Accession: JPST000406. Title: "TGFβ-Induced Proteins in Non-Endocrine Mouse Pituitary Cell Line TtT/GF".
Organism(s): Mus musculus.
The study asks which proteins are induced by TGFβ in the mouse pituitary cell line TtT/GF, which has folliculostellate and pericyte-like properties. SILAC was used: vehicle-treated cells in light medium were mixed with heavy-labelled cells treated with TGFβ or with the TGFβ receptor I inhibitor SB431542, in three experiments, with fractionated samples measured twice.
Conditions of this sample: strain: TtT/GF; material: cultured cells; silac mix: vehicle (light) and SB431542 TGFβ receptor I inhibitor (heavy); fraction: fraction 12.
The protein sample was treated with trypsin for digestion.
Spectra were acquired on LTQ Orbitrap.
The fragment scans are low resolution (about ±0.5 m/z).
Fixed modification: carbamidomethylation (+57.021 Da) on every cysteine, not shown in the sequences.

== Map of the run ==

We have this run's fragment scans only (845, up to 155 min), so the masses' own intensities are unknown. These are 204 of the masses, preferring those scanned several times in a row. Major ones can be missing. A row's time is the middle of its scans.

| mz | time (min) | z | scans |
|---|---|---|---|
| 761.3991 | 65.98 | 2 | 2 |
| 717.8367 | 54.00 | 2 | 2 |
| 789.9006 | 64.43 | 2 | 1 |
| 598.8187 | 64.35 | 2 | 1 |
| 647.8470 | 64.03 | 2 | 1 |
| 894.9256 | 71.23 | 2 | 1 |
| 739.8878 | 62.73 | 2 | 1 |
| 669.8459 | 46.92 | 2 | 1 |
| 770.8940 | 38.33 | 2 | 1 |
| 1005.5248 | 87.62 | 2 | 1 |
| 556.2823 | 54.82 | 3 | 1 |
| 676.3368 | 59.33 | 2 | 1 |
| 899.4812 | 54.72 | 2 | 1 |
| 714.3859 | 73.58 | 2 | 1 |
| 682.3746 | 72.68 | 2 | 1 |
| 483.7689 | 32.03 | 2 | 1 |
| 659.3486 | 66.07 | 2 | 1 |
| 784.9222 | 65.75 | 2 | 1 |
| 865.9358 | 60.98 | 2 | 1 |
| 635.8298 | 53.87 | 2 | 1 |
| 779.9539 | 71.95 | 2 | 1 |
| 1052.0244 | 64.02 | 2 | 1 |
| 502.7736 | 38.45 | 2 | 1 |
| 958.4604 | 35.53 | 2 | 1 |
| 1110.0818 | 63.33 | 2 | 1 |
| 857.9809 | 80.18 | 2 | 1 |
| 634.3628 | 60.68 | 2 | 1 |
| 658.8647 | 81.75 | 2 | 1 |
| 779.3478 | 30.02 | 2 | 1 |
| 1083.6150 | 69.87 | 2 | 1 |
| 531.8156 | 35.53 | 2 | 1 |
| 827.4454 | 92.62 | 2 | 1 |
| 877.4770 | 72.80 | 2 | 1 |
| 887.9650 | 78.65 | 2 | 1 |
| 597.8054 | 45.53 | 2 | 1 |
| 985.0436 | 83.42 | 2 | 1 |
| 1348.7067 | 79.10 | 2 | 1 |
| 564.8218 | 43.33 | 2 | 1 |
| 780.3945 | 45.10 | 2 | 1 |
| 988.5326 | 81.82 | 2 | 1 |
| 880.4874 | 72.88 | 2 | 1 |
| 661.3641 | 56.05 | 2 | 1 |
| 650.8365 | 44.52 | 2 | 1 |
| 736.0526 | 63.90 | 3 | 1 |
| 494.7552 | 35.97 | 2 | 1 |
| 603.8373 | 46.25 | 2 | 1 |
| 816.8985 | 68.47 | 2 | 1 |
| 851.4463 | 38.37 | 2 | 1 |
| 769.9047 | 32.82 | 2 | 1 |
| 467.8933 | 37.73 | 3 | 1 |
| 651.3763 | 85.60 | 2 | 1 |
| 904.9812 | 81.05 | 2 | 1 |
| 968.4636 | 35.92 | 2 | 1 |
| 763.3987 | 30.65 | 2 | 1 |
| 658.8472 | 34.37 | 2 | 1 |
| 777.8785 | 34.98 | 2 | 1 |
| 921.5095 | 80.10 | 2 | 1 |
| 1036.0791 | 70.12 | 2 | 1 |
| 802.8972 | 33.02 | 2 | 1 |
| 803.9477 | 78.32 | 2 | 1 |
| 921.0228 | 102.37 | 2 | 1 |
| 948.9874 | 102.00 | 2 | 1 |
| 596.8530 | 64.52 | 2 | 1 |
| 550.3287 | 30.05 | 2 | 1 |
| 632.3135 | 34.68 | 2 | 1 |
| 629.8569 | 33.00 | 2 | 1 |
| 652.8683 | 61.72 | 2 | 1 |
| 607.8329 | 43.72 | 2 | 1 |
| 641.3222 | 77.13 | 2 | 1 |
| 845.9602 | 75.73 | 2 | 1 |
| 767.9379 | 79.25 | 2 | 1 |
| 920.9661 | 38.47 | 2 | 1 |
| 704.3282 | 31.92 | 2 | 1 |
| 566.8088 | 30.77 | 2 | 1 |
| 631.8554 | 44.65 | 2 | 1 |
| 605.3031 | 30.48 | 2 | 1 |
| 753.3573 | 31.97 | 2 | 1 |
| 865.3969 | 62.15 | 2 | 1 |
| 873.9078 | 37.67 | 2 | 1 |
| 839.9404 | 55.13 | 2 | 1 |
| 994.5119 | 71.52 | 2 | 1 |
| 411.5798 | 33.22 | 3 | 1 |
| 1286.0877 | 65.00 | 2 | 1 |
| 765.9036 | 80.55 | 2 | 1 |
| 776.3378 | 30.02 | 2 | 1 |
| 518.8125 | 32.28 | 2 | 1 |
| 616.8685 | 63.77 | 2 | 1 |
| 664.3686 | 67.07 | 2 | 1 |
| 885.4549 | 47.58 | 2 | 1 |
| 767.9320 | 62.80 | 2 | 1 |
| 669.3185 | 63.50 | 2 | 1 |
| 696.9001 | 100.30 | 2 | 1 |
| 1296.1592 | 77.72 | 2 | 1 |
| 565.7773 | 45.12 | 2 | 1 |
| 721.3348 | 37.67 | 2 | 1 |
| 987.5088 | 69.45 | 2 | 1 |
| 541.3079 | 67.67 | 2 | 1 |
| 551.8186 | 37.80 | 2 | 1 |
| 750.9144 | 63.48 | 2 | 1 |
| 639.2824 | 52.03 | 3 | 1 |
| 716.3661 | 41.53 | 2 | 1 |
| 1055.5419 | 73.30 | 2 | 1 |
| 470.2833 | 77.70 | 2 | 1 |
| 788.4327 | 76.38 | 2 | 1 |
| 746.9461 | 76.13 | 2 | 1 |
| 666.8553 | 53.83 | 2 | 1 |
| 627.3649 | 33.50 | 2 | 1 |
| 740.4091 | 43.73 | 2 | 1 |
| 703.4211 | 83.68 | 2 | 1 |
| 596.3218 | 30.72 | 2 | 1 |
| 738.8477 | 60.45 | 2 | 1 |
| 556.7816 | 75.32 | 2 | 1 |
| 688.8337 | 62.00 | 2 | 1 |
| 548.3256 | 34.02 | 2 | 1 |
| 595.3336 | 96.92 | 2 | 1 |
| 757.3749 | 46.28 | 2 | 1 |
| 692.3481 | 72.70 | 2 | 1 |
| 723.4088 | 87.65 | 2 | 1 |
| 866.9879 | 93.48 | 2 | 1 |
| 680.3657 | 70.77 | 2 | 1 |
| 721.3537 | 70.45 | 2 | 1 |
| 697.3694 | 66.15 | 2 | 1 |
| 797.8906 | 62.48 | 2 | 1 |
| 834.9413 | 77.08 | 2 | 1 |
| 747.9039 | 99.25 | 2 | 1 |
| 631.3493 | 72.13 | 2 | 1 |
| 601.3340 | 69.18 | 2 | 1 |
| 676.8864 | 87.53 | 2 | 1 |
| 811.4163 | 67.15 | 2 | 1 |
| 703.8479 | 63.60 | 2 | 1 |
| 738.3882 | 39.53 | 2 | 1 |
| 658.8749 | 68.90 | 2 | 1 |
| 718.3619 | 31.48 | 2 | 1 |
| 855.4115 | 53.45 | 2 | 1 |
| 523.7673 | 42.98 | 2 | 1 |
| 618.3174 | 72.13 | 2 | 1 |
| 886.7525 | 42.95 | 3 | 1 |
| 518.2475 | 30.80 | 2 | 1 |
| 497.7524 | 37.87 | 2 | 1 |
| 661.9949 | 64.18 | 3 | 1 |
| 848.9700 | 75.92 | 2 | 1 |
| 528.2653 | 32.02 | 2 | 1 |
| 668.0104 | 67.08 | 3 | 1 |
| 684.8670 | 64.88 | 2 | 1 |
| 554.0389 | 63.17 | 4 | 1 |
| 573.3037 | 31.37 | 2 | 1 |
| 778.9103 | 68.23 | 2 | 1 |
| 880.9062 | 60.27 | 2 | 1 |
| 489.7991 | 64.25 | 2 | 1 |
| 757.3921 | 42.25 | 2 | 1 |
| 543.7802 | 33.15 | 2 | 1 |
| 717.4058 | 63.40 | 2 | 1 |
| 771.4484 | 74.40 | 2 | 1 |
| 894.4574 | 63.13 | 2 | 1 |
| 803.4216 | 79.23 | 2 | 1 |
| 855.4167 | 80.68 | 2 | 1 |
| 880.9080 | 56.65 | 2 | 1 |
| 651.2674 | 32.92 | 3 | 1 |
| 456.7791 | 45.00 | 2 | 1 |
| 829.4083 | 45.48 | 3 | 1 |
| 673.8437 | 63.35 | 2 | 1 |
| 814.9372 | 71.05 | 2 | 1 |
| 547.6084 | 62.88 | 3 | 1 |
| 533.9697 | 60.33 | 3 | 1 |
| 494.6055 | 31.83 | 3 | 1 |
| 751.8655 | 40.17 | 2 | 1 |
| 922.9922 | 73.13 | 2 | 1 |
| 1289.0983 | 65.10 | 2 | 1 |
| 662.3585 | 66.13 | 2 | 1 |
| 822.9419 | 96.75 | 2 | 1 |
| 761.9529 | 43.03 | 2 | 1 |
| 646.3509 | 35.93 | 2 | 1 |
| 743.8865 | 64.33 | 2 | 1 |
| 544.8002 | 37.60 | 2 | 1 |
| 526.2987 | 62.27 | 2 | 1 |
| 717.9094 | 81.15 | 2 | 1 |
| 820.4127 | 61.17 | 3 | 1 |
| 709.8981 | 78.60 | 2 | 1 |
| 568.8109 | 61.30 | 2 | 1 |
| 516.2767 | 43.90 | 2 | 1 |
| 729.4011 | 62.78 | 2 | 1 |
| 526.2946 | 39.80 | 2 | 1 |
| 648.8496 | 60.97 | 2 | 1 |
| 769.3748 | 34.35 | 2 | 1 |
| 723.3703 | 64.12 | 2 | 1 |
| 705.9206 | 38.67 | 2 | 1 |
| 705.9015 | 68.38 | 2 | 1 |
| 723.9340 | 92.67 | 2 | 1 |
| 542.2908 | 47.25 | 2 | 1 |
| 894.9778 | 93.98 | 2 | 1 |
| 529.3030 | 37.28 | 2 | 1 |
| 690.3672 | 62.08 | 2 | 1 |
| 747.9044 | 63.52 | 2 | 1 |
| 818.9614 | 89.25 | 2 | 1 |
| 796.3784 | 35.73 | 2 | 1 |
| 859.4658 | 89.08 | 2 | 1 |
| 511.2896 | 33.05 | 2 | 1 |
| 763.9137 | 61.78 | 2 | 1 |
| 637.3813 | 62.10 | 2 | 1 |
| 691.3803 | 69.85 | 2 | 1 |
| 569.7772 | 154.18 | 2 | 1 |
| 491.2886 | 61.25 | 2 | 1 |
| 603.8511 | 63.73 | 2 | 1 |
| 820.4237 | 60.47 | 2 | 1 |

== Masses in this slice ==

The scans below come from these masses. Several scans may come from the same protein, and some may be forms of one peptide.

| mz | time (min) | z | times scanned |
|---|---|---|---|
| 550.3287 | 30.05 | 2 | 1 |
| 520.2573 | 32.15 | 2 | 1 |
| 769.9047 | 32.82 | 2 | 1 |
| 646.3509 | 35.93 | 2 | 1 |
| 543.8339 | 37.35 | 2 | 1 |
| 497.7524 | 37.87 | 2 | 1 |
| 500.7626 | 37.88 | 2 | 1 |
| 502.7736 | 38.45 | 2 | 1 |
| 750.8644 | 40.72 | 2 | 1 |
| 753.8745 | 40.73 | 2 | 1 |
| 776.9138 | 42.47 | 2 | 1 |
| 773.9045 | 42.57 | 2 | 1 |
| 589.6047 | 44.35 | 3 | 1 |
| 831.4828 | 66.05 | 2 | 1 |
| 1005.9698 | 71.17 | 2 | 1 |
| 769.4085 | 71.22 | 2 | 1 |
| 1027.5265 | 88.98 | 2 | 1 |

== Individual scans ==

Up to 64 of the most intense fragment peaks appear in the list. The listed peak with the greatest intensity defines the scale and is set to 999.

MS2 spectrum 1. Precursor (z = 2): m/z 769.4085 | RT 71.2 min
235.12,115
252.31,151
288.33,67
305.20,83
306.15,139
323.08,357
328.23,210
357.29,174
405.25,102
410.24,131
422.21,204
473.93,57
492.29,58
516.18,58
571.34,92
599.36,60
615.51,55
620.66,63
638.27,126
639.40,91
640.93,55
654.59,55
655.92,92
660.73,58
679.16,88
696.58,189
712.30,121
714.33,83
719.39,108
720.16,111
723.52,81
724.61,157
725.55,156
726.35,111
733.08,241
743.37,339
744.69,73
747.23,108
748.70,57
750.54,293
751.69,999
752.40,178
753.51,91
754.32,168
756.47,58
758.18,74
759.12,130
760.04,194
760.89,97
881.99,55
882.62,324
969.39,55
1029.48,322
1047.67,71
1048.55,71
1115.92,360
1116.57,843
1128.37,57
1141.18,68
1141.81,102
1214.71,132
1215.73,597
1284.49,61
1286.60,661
Best hit: NHAVSFDPLFSAVK[Label:13C(6)]
Assignment confidence: 0.99
Peaks accounted for: b2-NH3+ or y2-NH3+ (235.12), y2+ (252.31), b3-H2O+ or y3-H2O+ (305.20), b3-NH3+ (306.15), b3+ or y3+ (323.08), b4-NH3+ (405.25), y4+ (410.24), b4+ (422.21), b5-NH3+ (492.29), b6-H2O+ (638.27), y13++ (712.30), b7-NH3+ (754.32), y8+ (882.62), y9+ (1029.48), y10+ (1116.57), b10+ (1128.37), y11+ (1215.73), y12+ or b12+ (1286.60)

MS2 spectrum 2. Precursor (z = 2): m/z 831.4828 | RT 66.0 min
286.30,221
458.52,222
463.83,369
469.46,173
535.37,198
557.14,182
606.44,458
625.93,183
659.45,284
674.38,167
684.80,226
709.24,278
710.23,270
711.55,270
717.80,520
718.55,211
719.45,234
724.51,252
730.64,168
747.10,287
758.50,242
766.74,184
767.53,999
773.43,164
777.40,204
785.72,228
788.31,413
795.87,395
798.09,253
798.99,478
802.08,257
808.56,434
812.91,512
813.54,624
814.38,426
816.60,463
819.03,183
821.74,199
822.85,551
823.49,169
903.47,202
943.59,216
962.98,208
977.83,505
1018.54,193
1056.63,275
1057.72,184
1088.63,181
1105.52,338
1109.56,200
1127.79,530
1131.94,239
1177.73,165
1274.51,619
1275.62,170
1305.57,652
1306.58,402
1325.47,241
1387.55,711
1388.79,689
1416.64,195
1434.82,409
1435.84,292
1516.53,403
Best hit: KVESLQEEIAFLKK
Assignment confidence: 0.90
Peaks accounted for: y4+ (535.37), b5+ (557.14), y5+ (606.44), y12++ (717.80), y6+ (719.45), b13++ or y13-H2O++ (758.50), y13++ (767.53), precursor-H2O++ (822.85), b8+ (943.59), y8+ (977.83), b9+ (1056.63), b9+ iso1 (1057.72), y9-NH3+ (1088.63), y9+ (1105.52), b10-H2O+ (1109.56), b10+ (1127.79), b11+ (1274.51), b11+ iso1 (1275.62), y11+ (1305.57), y11+ iso1 (1306.58), b12+ (1387.55), y12-H2O+ (1416.64), y12+ (1434.82), y12+ iso1 (1435.84)

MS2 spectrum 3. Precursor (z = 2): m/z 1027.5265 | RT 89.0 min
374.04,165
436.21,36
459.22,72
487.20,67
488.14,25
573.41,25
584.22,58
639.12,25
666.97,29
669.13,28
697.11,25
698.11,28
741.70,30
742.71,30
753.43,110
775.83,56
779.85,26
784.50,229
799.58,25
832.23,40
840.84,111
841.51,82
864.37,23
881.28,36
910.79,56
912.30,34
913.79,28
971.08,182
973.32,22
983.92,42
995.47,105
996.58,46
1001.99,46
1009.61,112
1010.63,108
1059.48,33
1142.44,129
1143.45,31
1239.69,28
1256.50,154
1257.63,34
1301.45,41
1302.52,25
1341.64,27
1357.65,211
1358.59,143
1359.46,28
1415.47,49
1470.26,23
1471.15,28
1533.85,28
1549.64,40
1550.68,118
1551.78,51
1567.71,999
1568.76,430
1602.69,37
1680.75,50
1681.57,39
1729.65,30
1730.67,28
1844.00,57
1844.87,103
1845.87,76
Best hit: IPYLPITNFNQNWQDGK[Label:13C(6)]
Assignment confidence: 0.99
Peaks accounted for: b3+ (374.04), y4-NH3+ (436.21), a4+ (459.22), b4+ (487.20), b4+ iso1 (488.14), b5+ (584.22), y5+ (639.12), y6+ (753.43), y13++ (784.50), y14++ (840.84), y7-NH3+ (864.37), y7+ (881.28), b8+ (912.30), y16++ (971.08), y8+ (995.47), y8+ iso1 (996.58), b9+ (1059.48), y9+ (1142.44), y9+ iso1 (1143.45), y10+ (1256.50), y10+ iso1 (1257.63), b11+ (1301.45), b11+ iso1 (1302.52), y11+ (1357.65), y11+ iso1 (1358.59), y13-H2O+ (1549.64), y13-NH3+ (1550.68), y13-NH3+ iso1 (1551.78), y13+ (1567.71), y13+ iso1 (1568.76), y14+ (1680.75), y14+ iso1 (1681.57), b14+ (1729.65), b14+ iso1 (1730.67), y15+ (1844.00), b15+ (1844.87), b15+ iso1 (1845.87)

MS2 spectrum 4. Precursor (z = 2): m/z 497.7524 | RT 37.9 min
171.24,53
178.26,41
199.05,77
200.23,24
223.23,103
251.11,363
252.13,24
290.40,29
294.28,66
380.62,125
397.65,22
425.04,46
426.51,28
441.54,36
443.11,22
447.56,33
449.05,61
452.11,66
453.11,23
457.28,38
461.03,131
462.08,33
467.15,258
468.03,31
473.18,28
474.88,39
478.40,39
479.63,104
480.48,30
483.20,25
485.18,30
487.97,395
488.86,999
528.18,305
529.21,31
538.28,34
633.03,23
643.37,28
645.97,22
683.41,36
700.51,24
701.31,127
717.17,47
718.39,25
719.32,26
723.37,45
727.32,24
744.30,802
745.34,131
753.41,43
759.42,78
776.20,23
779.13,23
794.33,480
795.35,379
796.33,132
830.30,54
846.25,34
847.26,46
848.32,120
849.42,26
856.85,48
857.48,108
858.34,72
Best hit: HLTDAYFK
Assignment confidence: 0.99
Peaks accounted for: a2+ (223.23), b2+ (251.11), y2+ (294.28), y3+ (457.28), b4+ (467.15), b4+ iso1 (468.03), precursor-H2O++ (488.86), y4+ (528.18), y4+ iso1 (529.21), b5+ (538.28), b6+ (701.31), y6-NH3+ (727.32), y6+ (744.30), y6+ iso1 (745.34), b7-H2O+ (830.30), b7+ (848.32), b7+ iso1 (849.42), y7+ (857.48), y7+ iso1 (858.34)

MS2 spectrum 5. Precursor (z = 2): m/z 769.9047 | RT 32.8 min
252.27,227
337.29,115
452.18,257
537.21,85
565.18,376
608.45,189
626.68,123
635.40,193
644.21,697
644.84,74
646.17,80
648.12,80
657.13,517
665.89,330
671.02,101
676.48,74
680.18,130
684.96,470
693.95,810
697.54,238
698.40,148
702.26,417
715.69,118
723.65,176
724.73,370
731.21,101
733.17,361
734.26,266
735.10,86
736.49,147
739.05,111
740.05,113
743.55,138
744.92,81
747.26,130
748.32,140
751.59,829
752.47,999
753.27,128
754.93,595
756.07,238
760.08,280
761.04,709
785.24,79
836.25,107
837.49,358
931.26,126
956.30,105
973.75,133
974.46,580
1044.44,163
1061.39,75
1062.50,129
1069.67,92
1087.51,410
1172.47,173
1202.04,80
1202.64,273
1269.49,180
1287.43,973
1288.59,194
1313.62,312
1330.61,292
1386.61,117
Best hit: AHQDIHTQLQDVK[Label:13C(6)]
Assignment confidence: 0.99
Peaks accounted for: y2+ (252.27), b4+ (452.18), a5+ (537.21), b5+ (565.18), b11++ (644.21), y11++ (665.89), b12++ (693.95), b6+ (702.26), y6+ (736.49), precursor-H2O++ (761.04), b7-H2O+ (785.24), y7+ (837.49), b8+ (931.26), y8+ (974.46), b9+ (1044.44), y9+ (1087.51), b10+ (1172.47), y10+ (1202.64), b11-H2O+ (1269.49), b11+ (1287.43), b11+ iso1 (1288.59), y11-NH3+ (1313.62), y11+ (1330.61), b12+ (1386.61)

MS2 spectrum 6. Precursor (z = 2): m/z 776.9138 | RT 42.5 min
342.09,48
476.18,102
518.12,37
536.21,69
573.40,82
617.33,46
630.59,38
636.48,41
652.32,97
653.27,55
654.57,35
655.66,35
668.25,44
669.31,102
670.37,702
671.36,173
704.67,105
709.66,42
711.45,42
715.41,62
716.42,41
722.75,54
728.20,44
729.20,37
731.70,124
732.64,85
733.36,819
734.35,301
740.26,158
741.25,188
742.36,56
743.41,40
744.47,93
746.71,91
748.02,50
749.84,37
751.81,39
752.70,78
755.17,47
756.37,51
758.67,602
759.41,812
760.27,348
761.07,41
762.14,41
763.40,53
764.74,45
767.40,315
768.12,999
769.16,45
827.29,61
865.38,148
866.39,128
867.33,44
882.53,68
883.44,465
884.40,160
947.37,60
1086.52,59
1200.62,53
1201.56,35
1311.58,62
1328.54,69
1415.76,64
Best hit: HSQNGFIVPPPPEK[Label:13C(6)]
Assignment confidence: 0.99
Peaks accounted for: y4+ (476.18), y5+ (573.40), y6-H2O+ (652.32), y6+ (670.37), a7+ (756.37), precursor-H2O++ (768.12), b8-H2O+ or y8-NH3+ (865.38), y8+ (882.53), b8+ (883.44), b8+ iso1 (884.40), y10+ (1086.52), y11+ (1200.62), y11+ iso1 (1201.56), y13+ (1415.76)

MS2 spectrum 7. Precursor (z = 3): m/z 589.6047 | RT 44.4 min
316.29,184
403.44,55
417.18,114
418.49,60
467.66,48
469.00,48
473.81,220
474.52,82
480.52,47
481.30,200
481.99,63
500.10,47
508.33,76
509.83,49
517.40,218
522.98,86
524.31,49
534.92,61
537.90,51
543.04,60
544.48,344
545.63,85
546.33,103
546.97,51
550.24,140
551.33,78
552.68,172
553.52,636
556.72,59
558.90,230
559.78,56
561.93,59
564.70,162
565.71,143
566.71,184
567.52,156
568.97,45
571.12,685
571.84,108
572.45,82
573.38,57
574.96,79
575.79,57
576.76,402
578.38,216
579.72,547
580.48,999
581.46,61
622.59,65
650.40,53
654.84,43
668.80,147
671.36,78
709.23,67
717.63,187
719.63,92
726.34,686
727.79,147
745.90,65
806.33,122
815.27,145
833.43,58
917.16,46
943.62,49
Best hit: DCHHLGIQNNFDYK[Label:13C(6)]
Assignment confidence: 0.99
Peaks accounted for: y2+ (316.29), b7++ (417.18), b8++ (481.30), y8++ (524.31), b4+ (550.24), y9++ (552.68), y4+ (578.38), b11++ or y11-H2O++ (668.80), b12++ (726.34), y6+ (806.33), b7+ (833.43)

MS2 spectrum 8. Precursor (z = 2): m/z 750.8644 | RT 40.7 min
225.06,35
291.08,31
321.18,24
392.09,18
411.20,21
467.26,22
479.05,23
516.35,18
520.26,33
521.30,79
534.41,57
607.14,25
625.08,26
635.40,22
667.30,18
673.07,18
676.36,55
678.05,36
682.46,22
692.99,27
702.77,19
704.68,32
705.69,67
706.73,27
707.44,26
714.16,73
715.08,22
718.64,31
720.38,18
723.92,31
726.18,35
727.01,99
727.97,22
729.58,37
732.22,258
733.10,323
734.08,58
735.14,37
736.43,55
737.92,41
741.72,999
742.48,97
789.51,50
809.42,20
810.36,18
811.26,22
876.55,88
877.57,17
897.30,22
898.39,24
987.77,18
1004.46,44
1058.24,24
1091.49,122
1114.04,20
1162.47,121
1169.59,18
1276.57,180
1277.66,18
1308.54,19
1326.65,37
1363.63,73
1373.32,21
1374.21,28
Best hit: HSNASQSLCEIVR
Assignment confidence: 0.99
Peaks accounted for: b2+ (225.06), b3-H2O+ (321.18), b4-H2O+ (392.09), y4+ (516.35), b6-H2O+ (607.14), y5+ (676.36), y12++ (682.46), precursor-H2O++ (741.72), y6+ (789.51), y7+ (876.55), y7+ iso1 (877.57), y8+ (1004.46), y9+ (1091.49), y10+ (1162.47), y11+ (1276.57), y11+ iso1 (1277.66), b12-H2O+ (1308.54), b12+ (1326.65), y12+ (1363.63)

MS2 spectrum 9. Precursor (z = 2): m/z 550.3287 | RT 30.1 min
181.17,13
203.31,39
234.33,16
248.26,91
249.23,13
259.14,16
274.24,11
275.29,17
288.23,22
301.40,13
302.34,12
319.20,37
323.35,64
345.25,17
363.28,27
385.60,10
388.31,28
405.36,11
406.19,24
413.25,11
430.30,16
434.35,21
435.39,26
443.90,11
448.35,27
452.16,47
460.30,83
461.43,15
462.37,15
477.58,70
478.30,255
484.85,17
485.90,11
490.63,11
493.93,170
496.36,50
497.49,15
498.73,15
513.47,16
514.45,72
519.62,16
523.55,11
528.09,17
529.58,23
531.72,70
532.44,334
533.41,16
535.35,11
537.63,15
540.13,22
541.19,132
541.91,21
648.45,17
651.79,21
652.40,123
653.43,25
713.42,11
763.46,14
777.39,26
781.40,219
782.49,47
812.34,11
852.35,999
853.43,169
Best hit: LK[Label:13C(6)]AEVTEAAR[Label:13C(6)]
Assignment confidence: 0.99
Peaks accounted for: b2+ (248.26), b3+ (319.20), y3+ (323.35), y4-H2O+ (434.35), b4+ (448.35), y4+ (452.16), b9++ (460.30), y9++ (493.93), precursor-H2O++ (541.19), y6+ (652.40), y6+ iso1 (653.43), b7+ (777.39), y7+ (781.40), y7+ iso1 (782.49), y8+ (852.35), y8+ iso1 (853.43)

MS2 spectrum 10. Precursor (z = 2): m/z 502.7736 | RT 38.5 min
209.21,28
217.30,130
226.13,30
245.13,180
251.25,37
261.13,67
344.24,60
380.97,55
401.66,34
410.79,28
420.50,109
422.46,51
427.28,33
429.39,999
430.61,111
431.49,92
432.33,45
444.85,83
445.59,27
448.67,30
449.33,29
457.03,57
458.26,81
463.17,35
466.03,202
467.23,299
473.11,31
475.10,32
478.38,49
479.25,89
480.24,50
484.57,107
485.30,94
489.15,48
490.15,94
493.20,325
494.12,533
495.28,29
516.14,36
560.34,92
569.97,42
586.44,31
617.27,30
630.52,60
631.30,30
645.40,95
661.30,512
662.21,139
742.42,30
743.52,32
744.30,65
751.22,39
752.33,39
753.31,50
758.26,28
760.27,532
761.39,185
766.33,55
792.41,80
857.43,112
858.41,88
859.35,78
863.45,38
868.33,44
Best hit: FPVTEAVNK
Assignment confidence: 0.90
Peaks accounted for: a2+ (217.30), b2+ (245.13), y2+ (261.13), b3+ (344.24), b4-H2O+ (427.28), y8++ (429.39), precursor-H2O++ (494.12), y5+ (560.34), b6+ (645.40), y6+ (661.30), y6+ iso1 (662.21), y7-H2O+ (742.42), b7+ (744.30), y7+ (760.27), y7+ iso1 (761.39), y8+ (857.43)

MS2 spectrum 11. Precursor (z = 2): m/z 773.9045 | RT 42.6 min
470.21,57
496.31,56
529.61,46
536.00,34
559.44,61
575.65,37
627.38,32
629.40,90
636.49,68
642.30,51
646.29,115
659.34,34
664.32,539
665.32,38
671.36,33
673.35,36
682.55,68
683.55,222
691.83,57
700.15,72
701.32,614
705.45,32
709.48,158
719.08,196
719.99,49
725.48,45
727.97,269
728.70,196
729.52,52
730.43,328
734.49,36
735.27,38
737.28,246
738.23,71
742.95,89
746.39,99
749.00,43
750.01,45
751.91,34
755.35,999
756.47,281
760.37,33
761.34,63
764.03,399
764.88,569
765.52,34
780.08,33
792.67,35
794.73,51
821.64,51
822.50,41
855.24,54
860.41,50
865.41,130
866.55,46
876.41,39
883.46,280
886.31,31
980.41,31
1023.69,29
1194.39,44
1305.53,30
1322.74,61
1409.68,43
Relative to scan 6, this peptide measures about 6.02 Da lighter. Shared peaks include that scan's b8+. Shifted by that mass: scan 6's y4+ to 470.21, y6+ to 664.32, y8+ to 876.41, y13+ to 1409.68.
Best hit: HSQNGFIVPPPPEK
Assignment confidence: 0.99
Peaks accounted for: y4+ (470.21), a5+ (496.31), y6-H2O+ (646.29), y6+ (664.32), y6+ iso1 (665.32), b6+ (671.36), b13++ (701.32), y13++ (705.45), y7-NH3+ (746.39), precursor-H2O++ (764.88), b8-H2O+ (865.41), y8+ (876.41), b8+ (883.46), b9+ (980.41), y9+ (1023.69), y12+ (1322.74), y13+ (1409.68)

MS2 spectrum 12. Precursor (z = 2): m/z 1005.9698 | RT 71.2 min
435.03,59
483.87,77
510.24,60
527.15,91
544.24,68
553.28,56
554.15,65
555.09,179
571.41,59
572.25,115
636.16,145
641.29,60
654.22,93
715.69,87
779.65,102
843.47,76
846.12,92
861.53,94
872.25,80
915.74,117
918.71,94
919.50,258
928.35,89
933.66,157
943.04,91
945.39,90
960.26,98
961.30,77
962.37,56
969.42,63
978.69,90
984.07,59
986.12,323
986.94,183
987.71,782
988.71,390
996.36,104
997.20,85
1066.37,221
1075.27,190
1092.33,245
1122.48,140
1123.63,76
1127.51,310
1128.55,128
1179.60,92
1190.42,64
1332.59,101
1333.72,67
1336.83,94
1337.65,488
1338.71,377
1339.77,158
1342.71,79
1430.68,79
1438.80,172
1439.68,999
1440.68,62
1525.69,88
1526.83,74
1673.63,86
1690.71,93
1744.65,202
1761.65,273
Best hit: CCNHPYLFPVAAMEAPK[Label:13C(6)]
Assignment confidence: 0.99
Peaks accounted for: b3+ (435.03), a4+ (544.24), b4-H2O+ (554.15), b4-NH3+ (555.09), b4+ (572.25), a5+ (641.29), b12++ (715.69), y15++ or b14++ (846.12), y9+ (919.50), b7-NH3+ (928.35), b7+ (945.39), y10+ (1066.37), b8-NH3+ (1075.27), b8+ (1092.33), y11+ (1179.60), y12+ (1342.71), b12+ (1430.68), y13+ (1439.68), y13+ iso1 (1440.68), b14-NH3+ (1673.63), y15+ or b14+ (1690.71), b15-NH3+ (1744.65), b15+ (1761.65)

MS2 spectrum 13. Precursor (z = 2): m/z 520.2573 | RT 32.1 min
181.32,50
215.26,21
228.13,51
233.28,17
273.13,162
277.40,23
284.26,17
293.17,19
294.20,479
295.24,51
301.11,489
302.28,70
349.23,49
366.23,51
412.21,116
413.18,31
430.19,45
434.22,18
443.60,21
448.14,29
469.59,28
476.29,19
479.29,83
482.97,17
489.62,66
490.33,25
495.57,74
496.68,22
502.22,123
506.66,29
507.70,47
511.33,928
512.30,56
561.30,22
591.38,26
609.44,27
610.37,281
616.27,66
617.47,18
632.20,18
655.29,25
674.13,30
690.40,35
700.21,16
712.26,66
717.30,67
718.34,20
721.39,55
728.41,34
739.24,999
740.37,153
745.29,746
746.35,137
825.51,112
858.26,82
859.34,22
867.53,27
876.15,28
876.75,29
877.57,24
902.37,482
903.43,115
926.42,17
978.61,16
Best hit: HYEMLANR[Label:13C(6)]
Assignment confidence: 0.99
Peaks accounted for: a2+ (273.13), b2+ (301.11), y3-NH3+ (349.23), y3+ (366.23), b3-H2O+ (412.21), b3-H2O+ iso1 (413.18), b3+ (430.19), y4+ (479.29), precursor-H2O++ (511.33), b4+ (561.30), y5+ (610.37), b5+ (674.13), a6+ (717.30), y6-H2O+ (721.39), y6+ (739.24), y6+ iso1 (740.37), b6+ (745.29), b6+ iso1 (746.35), b7+ (859.34), y7+ (902.37), y7+ iso1 (903.43)

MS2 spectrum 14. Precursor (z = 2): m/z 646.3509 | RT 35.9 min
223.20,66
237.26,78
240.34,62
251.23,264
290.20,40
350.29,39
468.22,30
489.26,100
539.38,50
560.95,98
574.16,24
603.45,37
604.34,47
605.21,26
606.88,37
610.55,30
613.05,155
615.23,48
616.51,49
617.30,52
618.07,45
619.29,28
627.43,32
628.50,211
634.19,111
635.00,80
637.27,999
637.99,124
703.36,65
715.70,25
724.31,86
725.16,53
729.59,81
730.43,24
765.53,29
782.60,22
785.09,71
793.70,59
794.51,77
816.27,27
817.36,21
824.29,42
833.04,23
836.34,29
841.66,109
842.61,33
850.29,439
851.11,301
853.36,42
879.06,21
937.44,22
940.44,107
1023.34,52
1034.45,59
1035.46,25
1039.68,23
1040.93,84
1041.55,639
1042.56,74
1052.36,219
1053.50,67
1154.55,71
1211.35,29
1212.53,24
Best hit: HLTSAQSVLDSK[Label:13C(6)]
Assignment confidence: 0.99
Peaks accounted for: b2+ (251.23), y4+ (468.22), precursor-H2O++ (637.27), b8+ (824.29), y8-NH3+ (836.34), y8+ (853.36), b9+ (937.44), y9+ (940.44), b10-H2O+ (1034.45), y10+ (1041.55), y10+ iso1 (1042.56), b10+ (1052.36), b10+ iso1 (1053.50), y11+ (1154.55)

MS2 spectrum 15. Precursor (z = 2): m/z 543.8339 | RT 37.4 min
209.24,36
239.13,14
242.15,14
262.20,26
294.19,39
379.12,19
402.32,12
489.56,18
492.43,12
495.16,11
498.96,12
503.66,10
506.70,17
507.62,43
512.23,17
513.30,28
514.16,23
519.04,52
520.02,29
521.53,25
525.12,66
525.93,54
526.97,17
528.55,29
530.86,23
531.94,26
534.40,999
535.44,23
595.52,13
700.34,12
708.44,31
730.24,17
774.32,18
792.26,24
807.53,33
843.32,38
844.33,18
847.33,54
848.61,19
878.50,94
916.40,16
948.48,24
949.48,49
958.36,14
Best hit: HAAVLVETIK[Label:13C(6)]
Assignment confidence: 0.99
Peaks accounted for: b3-H2O+ (262.20), precursor-H2O++ (534.40), y6+ (708.44), y7+ (807.53), y8+ (878.50), y9+ (949.48)

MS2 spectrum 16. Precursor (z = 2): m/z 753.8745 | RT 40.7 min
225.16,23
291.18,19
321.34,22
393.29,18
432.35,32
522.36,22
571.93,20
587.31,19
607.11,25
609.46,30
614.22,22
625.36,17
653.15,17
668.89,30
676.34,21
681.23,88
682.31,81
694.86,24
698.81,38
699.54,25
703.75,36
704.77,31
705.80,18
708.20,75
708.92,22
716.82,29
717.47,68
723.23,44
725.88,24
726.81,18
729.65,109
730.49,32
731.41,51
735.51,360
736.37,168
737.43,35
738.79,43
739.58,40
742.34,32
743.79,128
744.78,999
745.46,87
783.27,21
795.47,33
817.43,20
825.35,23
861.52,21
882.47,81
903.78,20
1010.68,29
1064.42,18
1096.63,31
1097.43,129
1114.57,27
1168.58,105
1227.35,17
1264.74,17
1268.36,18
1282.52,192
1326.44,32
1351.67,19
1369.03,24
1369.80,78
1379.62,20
Compared with scan 8, this peptide measures about 6.02 Da heavier. Shared peaks include scan 8's b2+ and b12+. Shifted by that mass: scan 8's y4+ to 522.36, y6+ to 795.47, y7+ to 882.47, y8+ to 1010.68, y10+ to 1168.58.
Best hit: HSNASQSLCEIVR[Label:13C(6)]
Assignment confidence: 0.99
Peaks accounted for: b2+ (225.16), y4+ (522.36), b6-H2O+ (607.11), precursor-H2O++ (744.78), y6+ (795.47), b8+ (825.35), y7+ (882.47), y8+ (1010.68), y9+ or b10-NH3+ (1097.43), b10+ (1114.57), y10+ (1168.58), y11+ (1282.52), b12+ (1326.44), y12-H2O+ (1351.67), y12+ (1369.80)

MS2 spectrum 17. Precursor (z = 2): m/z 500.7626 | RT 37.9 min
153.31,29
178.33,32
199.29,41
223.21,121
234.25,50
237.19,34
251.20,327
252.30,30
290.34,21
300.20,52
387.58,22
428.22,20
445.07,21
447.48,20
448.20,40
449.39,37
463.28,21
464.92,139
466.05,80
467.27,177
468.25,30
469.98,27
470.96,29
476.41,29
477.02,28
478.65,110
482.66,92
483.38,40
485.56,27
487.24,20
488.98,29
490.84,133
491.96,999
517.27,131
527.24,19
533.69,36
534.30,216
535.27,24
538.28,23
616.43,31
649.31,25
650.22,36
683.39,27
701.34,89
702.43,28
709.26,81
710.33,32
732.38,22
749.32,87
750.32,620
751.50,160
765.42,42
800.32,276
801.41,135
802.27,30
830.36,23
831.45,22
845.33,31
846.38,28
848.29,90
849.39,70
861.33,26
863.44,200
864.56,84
Compared with scan 4, the neutral mass is about 6.02 Da heavier. Recurring here: scan 4's b2+, b4+, b5+, b6+ and b7+. Moved by the same mass: that scan's y2+ to 300.20, y3+ to 463.28, y4+ to 534.30, y6+ to 750.32, y7+ to 863.44.
Best hit: HLTDAYFK[Label:13C(6)]
Assignment confidence: 0.99
Peaks accounted for: a2+ (223.21), b2+ (251.20), y2+ (300.20), y3+ (463.28), b4+ (467.27), b4+ iso1 (468.25), precursor-H2O++ (491.96), y4-NH3+ (517.27), y4+ (534.30), y4+ iso1 (535.27), b5+ (538.28), y5+ (649.31), b6-H2O+ (683.39), b6+ (701.34), b6+ iso1 (702.43), y6-H2O+ (732.38), y6+ (750.32), y6+ iso1 (751.50), b7-H2O+ (830.36), b7+ (848.29), y7+ (863.44), y7+ iso1 (864.56)

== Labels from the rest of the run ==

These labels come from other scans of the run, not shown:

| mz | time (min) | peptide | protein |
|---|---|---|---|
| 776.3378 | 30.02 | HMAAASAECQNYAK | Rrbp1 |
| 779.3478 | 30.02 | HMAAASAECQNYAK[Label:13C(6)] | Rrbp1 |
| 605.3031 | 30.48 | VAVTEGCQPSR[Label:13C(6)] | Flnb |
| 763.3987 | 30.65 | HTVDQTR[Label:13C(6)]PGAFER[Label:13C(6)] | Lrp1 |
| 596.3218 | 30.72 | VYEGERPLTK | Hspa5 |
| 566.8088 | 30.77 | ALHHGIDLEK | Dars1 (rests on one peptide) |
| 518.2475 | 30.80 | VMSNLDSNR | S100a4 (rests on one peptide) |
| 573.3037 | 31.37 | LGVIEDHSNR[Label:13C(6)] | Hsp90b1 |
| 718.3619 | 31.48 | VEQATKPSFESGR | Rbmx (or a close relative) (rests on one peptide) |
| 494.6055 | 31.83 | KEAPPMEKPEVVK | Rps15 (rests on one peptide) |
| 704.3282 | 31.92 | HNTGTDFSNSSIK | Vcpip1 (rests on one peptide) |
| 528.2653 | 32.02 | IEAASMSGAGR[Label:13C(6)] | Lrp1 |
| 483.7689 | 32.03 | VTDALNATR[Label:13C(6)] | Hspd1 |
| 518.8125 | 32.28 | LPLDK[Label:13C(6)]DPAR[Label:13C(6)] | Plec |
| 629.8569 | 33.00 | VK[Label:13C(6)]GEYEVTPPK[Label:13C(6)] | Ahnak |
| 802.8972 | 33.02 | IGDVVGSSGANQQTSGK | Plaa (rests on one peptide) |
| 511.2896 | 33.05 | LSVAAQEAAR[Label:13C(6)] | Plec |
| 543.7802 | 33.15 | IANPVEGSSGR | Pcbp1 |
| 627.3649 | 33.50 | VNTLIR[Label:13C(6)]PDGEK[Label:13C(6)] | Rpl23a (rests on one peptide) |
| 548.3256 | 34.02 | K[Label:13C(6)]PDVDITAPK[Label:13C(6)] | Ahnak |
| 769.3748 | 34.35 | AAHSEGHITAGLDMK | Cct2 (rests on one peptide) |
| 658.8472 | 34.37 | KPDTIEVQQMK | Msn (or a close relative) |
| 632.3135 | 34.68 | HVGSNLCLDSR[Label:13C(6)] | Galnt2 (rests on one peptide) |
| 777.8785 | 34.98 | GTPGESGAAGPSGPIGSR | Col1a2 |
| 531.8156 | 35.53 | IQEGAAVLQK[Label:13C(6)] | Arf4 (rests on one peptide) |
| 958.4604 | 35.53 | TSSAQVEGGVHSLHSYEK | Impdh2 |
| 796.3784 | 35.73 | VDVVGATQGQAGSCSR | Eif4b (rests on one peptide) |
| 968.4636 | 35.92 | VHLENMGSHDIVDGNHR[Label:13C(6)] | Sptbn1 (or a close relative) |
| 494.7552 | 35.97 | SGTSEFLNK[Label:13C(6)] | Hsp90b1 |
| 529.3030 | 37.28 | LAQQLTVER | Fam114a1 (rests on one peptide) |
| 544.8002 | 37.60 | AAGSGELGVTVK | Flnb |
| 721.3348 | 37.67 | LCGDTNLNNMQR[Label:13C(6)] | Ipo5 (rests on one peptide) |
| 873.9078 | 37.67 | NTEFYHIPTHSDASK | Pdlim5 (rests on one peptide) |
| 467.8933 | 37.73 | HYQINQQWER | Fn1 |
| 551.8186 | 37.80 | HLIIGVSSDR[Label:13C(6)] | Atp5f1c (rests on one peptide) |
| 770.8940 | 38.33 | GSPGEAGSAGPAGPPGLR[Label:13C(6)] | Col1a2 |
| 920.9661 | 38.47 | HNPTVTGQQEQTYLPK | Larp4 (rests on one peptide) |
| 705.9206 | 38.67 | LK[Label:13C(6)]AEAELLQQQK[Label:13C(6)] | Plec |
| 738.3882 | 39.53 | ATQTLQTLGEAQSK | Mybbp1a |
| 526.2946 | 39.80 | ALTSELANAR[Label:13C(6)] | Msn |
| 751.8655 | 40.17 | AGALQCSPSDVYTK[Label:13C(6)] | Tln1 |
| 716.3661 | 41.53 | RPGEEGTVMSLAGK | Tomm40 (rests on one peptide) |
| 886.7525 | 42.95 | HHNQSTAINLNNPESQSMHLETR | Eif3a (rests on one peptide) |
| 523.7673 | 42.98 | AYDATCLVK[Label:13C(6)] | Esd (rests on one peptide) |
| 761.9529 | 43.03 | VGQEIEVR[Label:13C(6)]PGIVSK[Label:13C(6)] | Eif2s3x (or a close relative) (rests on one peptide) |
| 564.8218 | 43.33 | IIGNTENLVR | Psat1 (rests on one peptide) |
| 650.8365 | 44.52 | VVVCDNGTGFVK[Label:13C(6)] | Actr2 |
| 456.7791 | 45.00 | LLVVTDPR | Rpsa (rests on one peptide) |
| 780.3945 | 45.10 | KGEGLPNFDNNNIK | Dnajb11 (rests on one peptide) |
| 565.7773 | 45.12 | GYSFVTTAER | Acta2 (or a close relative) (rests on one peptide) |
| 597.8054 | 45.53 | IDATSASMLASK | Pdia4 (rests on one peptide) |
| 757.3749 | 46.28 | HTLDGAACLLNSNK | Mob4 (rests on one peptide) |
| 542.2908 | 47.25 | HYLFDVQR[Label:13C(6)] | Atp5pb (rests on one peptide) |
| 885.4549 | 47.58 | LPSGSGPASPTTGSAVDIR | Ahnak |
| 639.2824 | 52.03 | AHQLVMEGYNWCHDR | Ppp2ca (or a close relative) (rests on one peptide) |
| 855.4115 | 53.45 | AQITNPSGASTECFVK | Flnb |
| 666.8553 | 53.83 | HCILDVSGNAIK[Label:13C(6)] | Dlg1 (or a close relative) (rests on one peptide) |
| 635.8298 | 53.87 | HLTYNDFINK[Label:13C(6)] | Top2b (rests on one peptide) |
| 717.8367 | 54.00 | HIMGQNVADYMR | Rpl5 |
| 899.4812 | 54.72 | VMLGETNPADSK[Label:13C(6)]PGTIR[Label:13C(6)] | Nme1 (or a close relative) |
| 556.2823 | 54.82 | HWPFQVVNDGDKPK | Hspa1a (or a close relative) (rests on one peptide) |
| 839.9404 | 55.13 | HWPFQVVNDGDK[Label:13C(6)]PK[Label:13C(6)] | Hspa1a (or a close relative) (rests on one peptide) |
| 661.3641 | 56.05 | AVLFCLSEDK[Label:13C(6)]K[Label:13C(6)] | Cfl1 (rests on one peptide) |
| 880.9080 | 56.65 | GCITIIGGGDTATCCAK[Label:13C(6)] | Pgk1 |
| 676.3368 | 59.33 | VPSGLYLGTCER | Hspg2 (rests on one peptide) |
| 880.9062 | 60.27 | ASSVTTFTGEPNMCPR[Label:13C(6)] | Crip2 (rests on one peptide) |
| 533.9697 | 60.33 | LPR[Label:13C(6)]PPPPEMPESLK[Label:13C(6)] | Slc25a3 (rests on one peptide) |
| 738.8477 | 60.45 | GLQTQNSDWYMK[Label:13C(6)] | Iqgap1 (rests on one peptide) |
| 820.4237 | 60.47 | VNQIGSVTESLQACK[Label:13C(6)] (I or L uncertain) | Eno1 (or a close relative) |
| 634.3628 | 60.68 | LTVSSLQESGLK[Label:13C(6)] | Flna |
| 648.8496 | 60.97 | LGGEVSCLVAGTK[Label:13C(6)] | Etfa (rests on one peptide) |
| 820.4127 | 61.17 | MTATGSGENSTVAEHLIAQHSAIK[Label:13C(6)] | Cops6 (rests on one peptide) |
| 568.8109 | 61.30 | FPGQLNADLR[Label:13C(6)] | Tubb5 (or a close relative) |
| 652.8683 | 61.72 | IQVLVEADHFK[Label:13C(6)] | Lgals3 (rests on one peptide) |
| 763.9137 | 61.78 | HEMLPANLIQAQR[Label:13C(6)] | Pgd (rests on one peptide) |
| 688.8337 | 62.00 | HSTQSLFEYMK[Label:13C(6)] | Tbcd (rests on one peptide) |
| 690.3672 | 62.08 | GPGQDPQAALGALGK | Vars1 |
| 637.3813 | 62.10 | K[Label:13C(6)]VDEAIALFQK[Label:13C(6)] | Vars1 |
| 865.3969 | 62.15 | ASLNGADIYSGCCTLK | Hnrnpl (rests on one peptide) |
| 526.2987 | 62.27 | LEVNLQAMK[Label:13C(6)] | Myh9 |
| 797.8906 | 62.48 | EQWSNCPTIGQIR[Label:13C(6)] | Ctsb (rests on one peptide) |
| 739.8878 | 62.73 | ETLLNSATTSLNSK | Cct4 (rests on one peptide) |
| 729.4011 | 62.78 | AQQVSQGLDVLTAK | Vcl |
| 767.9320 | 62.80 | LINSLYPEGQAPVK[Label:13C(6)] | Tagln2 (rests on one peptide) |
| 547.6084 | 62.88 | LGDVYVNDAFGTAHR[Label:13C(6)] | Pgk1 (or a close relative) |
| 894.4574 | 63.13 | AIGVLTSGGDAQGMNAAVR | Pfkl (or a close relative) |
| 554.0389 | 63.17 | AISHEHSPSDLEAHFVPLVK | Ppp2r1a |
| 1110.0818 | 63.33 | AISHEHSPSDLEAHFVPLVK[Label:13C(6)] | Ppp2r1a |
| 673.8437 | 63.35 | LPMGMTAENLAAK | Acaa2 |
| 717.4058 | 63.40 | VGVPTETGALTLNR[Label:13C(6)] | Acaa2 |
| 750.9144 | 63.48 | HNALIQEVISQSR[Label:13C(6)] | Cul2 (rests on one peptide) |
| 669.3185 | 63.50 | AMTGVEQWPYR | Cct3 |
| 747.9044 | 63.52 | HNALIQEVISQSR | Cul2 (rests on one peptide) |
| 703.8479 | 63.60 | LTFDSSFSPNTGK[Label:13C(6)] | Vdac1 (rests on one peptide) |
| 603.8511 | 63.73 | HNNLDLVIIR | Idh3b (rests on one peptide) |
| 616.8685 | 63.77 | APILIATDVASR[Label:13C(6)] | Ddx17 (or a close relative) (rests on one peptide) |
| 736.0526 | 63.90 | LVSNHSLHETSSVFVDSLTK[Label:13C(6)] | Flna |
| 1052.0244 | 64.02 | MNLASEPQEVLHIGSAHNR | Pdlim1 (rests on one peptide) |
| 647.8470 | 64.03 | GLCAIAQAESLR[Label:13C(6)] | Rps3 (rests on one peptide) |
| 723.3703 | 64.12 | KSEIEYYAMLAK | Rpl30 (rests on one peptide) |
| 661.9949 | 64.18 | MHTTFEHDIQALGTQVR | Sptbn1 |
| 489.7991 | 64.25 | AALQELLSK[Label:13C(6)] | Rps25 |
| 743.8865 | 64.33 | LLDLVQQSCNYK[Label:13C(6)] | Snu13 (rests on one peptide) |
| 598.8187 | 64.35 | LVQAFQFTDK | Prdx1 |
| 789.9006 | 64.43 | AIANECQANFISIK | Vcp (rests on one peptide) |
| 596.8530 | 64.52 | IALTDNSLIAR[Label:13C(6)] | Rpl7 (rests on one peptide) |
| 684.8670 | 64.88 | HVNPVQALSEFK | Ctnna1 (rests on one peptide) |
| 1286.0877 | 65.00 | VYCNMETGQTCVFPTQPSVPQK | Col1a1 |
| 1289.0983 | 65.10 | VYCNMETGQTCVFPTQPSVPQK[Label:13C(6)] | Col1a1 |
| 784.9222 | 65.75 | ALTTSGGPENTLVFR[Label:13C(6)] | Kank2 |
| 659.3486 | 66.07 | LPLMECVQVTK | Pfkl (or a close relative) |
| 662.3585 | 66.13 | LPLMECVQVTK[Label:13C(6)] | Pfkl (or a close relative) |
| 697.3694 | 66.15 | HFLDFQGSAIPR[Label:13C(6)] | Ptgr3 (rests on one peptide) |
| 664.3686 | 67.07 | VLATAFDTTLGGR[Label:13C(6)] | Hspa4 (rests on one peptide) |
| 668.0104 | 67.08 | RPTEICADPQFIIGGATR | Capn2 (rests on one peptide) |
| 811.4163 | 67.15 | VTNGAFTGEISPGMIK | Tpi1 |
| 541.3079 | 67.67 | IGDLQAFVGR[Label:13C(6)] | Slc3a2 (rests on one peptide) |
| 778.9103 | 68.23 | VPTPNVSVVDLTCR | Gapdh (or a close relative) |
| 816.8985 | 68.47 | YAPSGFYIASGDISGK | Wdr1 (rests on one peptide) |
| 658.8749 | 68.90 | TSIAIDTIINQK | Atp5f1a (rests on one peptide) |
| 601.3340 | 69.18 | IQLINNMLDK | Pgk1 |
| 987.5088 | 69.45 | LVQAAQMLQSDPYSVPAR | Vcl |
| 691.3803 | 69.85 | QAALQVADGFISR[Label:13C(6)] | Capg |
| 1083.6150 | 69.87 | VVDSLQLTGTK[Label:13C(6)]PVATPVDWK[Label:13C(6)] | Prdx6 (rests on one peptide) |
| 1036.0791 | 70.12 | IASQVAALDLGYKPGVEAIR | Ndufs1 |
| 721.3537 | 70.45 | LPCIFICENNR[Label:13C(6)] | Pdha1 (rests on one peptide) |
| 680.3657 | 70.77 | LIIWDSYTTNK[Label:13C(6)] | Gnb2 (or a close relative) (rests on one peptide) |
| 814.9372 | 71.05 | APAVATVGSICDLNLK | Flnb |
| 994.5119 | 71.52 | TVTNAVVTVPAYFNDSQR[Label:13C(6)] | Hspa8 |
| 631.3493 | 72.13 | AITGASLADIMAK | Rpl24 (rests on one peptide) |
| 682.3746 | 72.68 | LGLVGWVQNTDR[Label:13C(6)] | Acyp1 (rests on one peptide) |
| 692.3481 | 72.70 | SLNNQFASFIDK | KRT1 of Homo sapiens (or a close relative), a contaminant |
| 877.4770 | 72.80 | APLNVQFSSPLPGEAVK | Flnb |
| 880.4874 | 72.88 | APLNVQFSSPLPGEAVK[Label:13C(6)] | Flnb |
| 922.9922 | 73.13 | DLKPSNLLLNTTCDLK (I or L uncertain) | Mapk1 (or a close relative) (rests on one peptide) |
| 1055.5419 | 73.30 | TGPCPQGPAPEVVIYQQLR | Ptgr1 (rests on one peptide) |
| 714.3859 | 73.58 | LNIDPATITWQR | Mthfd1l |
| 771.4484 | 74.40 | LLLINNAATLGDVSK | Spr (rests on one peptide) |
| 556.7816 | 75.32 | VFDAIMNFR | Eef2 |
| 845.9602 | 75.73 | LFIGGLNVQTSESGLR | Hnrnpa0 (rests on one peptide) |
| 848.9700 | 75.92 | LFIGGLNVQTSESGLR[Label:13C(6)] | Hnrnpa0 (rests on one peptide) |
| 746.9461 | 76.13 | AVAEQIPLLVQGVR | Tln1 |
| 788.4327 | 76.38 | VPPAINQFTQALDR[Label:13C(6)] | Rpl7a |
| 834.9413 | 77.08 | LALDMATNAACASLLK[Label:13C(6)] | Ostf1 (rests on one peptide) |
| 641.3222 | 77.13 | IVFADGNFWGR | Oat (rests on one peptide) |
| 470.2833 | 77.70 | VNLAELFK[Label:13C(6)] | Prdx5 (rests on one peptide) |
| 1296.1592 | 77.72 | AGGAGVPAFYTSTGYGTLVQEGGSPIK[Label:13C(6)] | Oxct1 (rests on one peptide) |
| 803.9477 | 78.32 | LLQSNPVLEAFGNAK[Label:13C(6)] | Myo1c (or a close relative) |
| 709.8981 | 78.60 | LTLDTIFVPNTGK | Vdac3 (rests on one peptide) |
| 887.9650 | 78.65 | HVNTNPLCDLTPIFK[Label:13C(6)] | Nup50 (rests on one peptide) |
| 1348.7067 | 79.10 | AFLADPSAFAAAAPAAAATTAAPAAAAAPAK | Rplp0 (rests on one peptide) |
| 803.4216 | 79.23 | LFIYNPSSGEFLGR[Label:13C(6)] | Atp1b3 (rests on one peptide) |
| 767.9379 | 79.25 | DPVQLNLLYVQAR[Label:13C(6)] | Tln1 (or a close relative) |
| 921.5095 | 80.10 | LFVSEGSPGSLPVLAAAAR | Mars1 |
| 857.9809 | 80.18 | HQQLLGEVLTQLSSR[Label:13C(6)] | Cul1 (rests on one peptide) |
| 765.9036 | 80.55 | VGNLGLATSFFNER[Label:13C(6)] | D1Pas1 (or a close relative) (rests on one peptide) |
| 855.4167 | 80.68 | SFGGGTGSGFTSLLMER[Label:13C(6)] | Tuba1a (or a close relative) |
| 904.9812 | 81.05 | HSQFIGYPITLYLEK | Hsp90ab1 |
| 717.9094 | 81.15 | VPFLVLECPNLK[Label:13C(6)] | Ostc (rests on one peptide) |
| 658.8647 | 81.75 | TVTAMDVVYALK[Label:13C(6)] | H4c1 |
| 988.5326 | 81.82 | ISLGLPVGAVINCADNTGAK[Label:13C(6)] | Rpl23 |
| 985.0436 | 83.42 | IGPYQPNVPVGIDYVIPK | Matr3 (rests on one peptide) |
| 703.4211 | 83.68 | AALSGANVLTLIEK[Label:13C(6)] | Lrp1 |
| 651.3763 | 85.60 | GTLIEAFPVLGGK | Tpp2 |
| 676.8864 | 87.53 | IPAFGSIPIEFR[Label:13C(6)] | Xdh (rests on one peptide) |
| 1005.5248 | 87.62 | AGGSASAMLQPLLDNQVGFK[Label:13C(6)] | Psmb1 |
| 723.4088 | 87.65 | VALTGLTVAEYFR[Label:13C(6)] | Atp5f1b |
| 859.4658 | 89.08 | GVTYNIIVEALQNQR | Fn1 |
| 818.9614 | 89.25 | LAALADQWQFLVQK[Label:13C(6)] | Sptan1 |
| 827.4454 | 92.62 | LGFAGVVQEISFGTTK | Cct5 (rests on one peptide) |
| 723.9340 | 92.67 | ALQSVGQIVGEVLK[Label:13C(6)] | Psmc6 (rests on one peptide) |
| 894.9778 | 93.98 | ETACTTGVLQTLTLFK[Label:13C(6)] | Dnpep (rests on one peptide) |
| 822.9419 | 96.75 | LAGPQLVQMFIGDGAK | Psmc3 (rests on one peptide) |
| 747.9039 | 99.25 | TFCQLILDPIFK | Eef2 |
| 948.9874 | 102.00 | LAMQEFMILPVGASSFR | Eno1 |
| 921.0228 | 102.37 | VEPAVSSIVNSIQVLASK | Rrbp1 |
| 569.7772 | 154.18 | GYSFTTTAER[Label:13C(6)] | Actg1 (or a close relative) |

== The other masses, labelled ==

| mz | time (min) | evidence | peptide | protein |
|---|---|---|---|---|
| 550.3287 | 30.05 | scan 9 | LK[Label:13C(6)]AEVTEAAR[Label:13C(6)] | Plec |
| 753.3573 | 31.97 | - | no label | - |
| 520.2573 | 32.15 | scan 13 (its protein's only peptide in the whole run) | HYEMLANR[Label:13C(6)] | Sec23b (rests on one peptide) |
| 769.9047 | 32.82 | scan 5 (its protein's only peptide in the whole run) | AHQDIHTQLQDVK[Label:13C(6)] | Golim4 (rests on one peptide) |
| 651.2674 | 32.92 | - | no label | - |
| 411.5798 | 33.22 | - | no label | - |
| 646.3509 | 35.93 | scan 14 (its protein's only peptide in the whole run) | HLTSAQSVLDSK[Label:13C(6)] | Ebp (rests on one peptide) |
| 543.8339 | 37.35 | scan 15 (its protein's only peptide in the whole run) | HAAVLVETIK[Label:13C(6)] | Clasp2 (rests on one peptide) |
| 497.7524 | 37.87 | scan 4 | HLTDAYFK | Rpl6 |
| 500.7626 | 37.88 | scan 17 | HLTDAYFK[Label:13C(6)] | Rpl6 |
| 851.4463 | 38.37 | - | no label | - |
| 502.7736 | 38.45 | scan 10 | FPVTEAVNK | - |
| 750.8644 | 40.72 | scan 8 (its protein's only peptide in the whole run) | HSNASQSLCEIVR | Ppp6r3 (rests on one peptide) |
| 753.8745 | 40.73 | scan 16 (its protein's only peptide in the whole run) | HSNASQSLCEIVR[Label:13C(6)] | Ppp6r3 (rests on one peptide) |
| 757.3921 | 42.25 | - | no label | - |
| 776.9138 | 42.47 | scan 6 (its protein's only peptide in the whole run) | HSQNGFIVPPPPEK[Label:13C(6)] | Snx1 (rests on one peptide) |
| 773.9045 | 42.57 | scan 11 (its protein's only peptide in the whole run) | HSQNGFIVPPPPEK | Snx1 (rests on one peptide) |
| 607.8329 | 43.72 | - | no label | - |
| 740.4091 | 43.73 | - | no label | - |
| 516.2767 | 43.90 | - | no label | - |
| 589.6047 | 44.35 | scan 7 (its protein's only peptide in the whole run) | DCHHLGIQNNFDYK[Label:13C(6)] | Samhd1 (rests on one peptide) |
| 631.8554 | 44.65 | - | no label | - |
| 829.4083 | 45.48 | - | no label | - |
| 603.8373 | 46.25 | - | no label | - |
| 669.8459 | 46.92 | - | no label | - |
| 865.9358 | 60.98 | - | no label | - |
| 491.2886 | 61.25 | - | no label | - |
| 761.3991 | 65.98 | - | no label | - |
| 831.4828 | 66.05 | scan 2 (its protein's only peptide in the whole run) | KVESLQEEIAFLKK | Vim (rests on one peptide) |
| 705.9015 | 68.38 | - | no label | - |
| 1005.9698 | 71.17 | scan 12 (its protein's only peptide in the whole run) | CCNHPYLFPVAAMEAPK[Label:13C(6)] | Chd4 (rests on one peptide) |
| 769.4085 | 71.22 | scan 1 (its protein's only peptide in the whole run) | NHAVSFDPLFSAVK[Label:13C(6)] | Naalad2 (rests on one peptide) |
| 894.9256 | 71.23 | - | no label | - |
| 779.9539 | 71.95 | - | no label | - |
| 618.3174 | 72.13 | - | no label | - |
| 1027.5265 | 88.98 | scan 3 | IPYLPITNFNQNWQDGK[Label:13C(6)] | Flnb |
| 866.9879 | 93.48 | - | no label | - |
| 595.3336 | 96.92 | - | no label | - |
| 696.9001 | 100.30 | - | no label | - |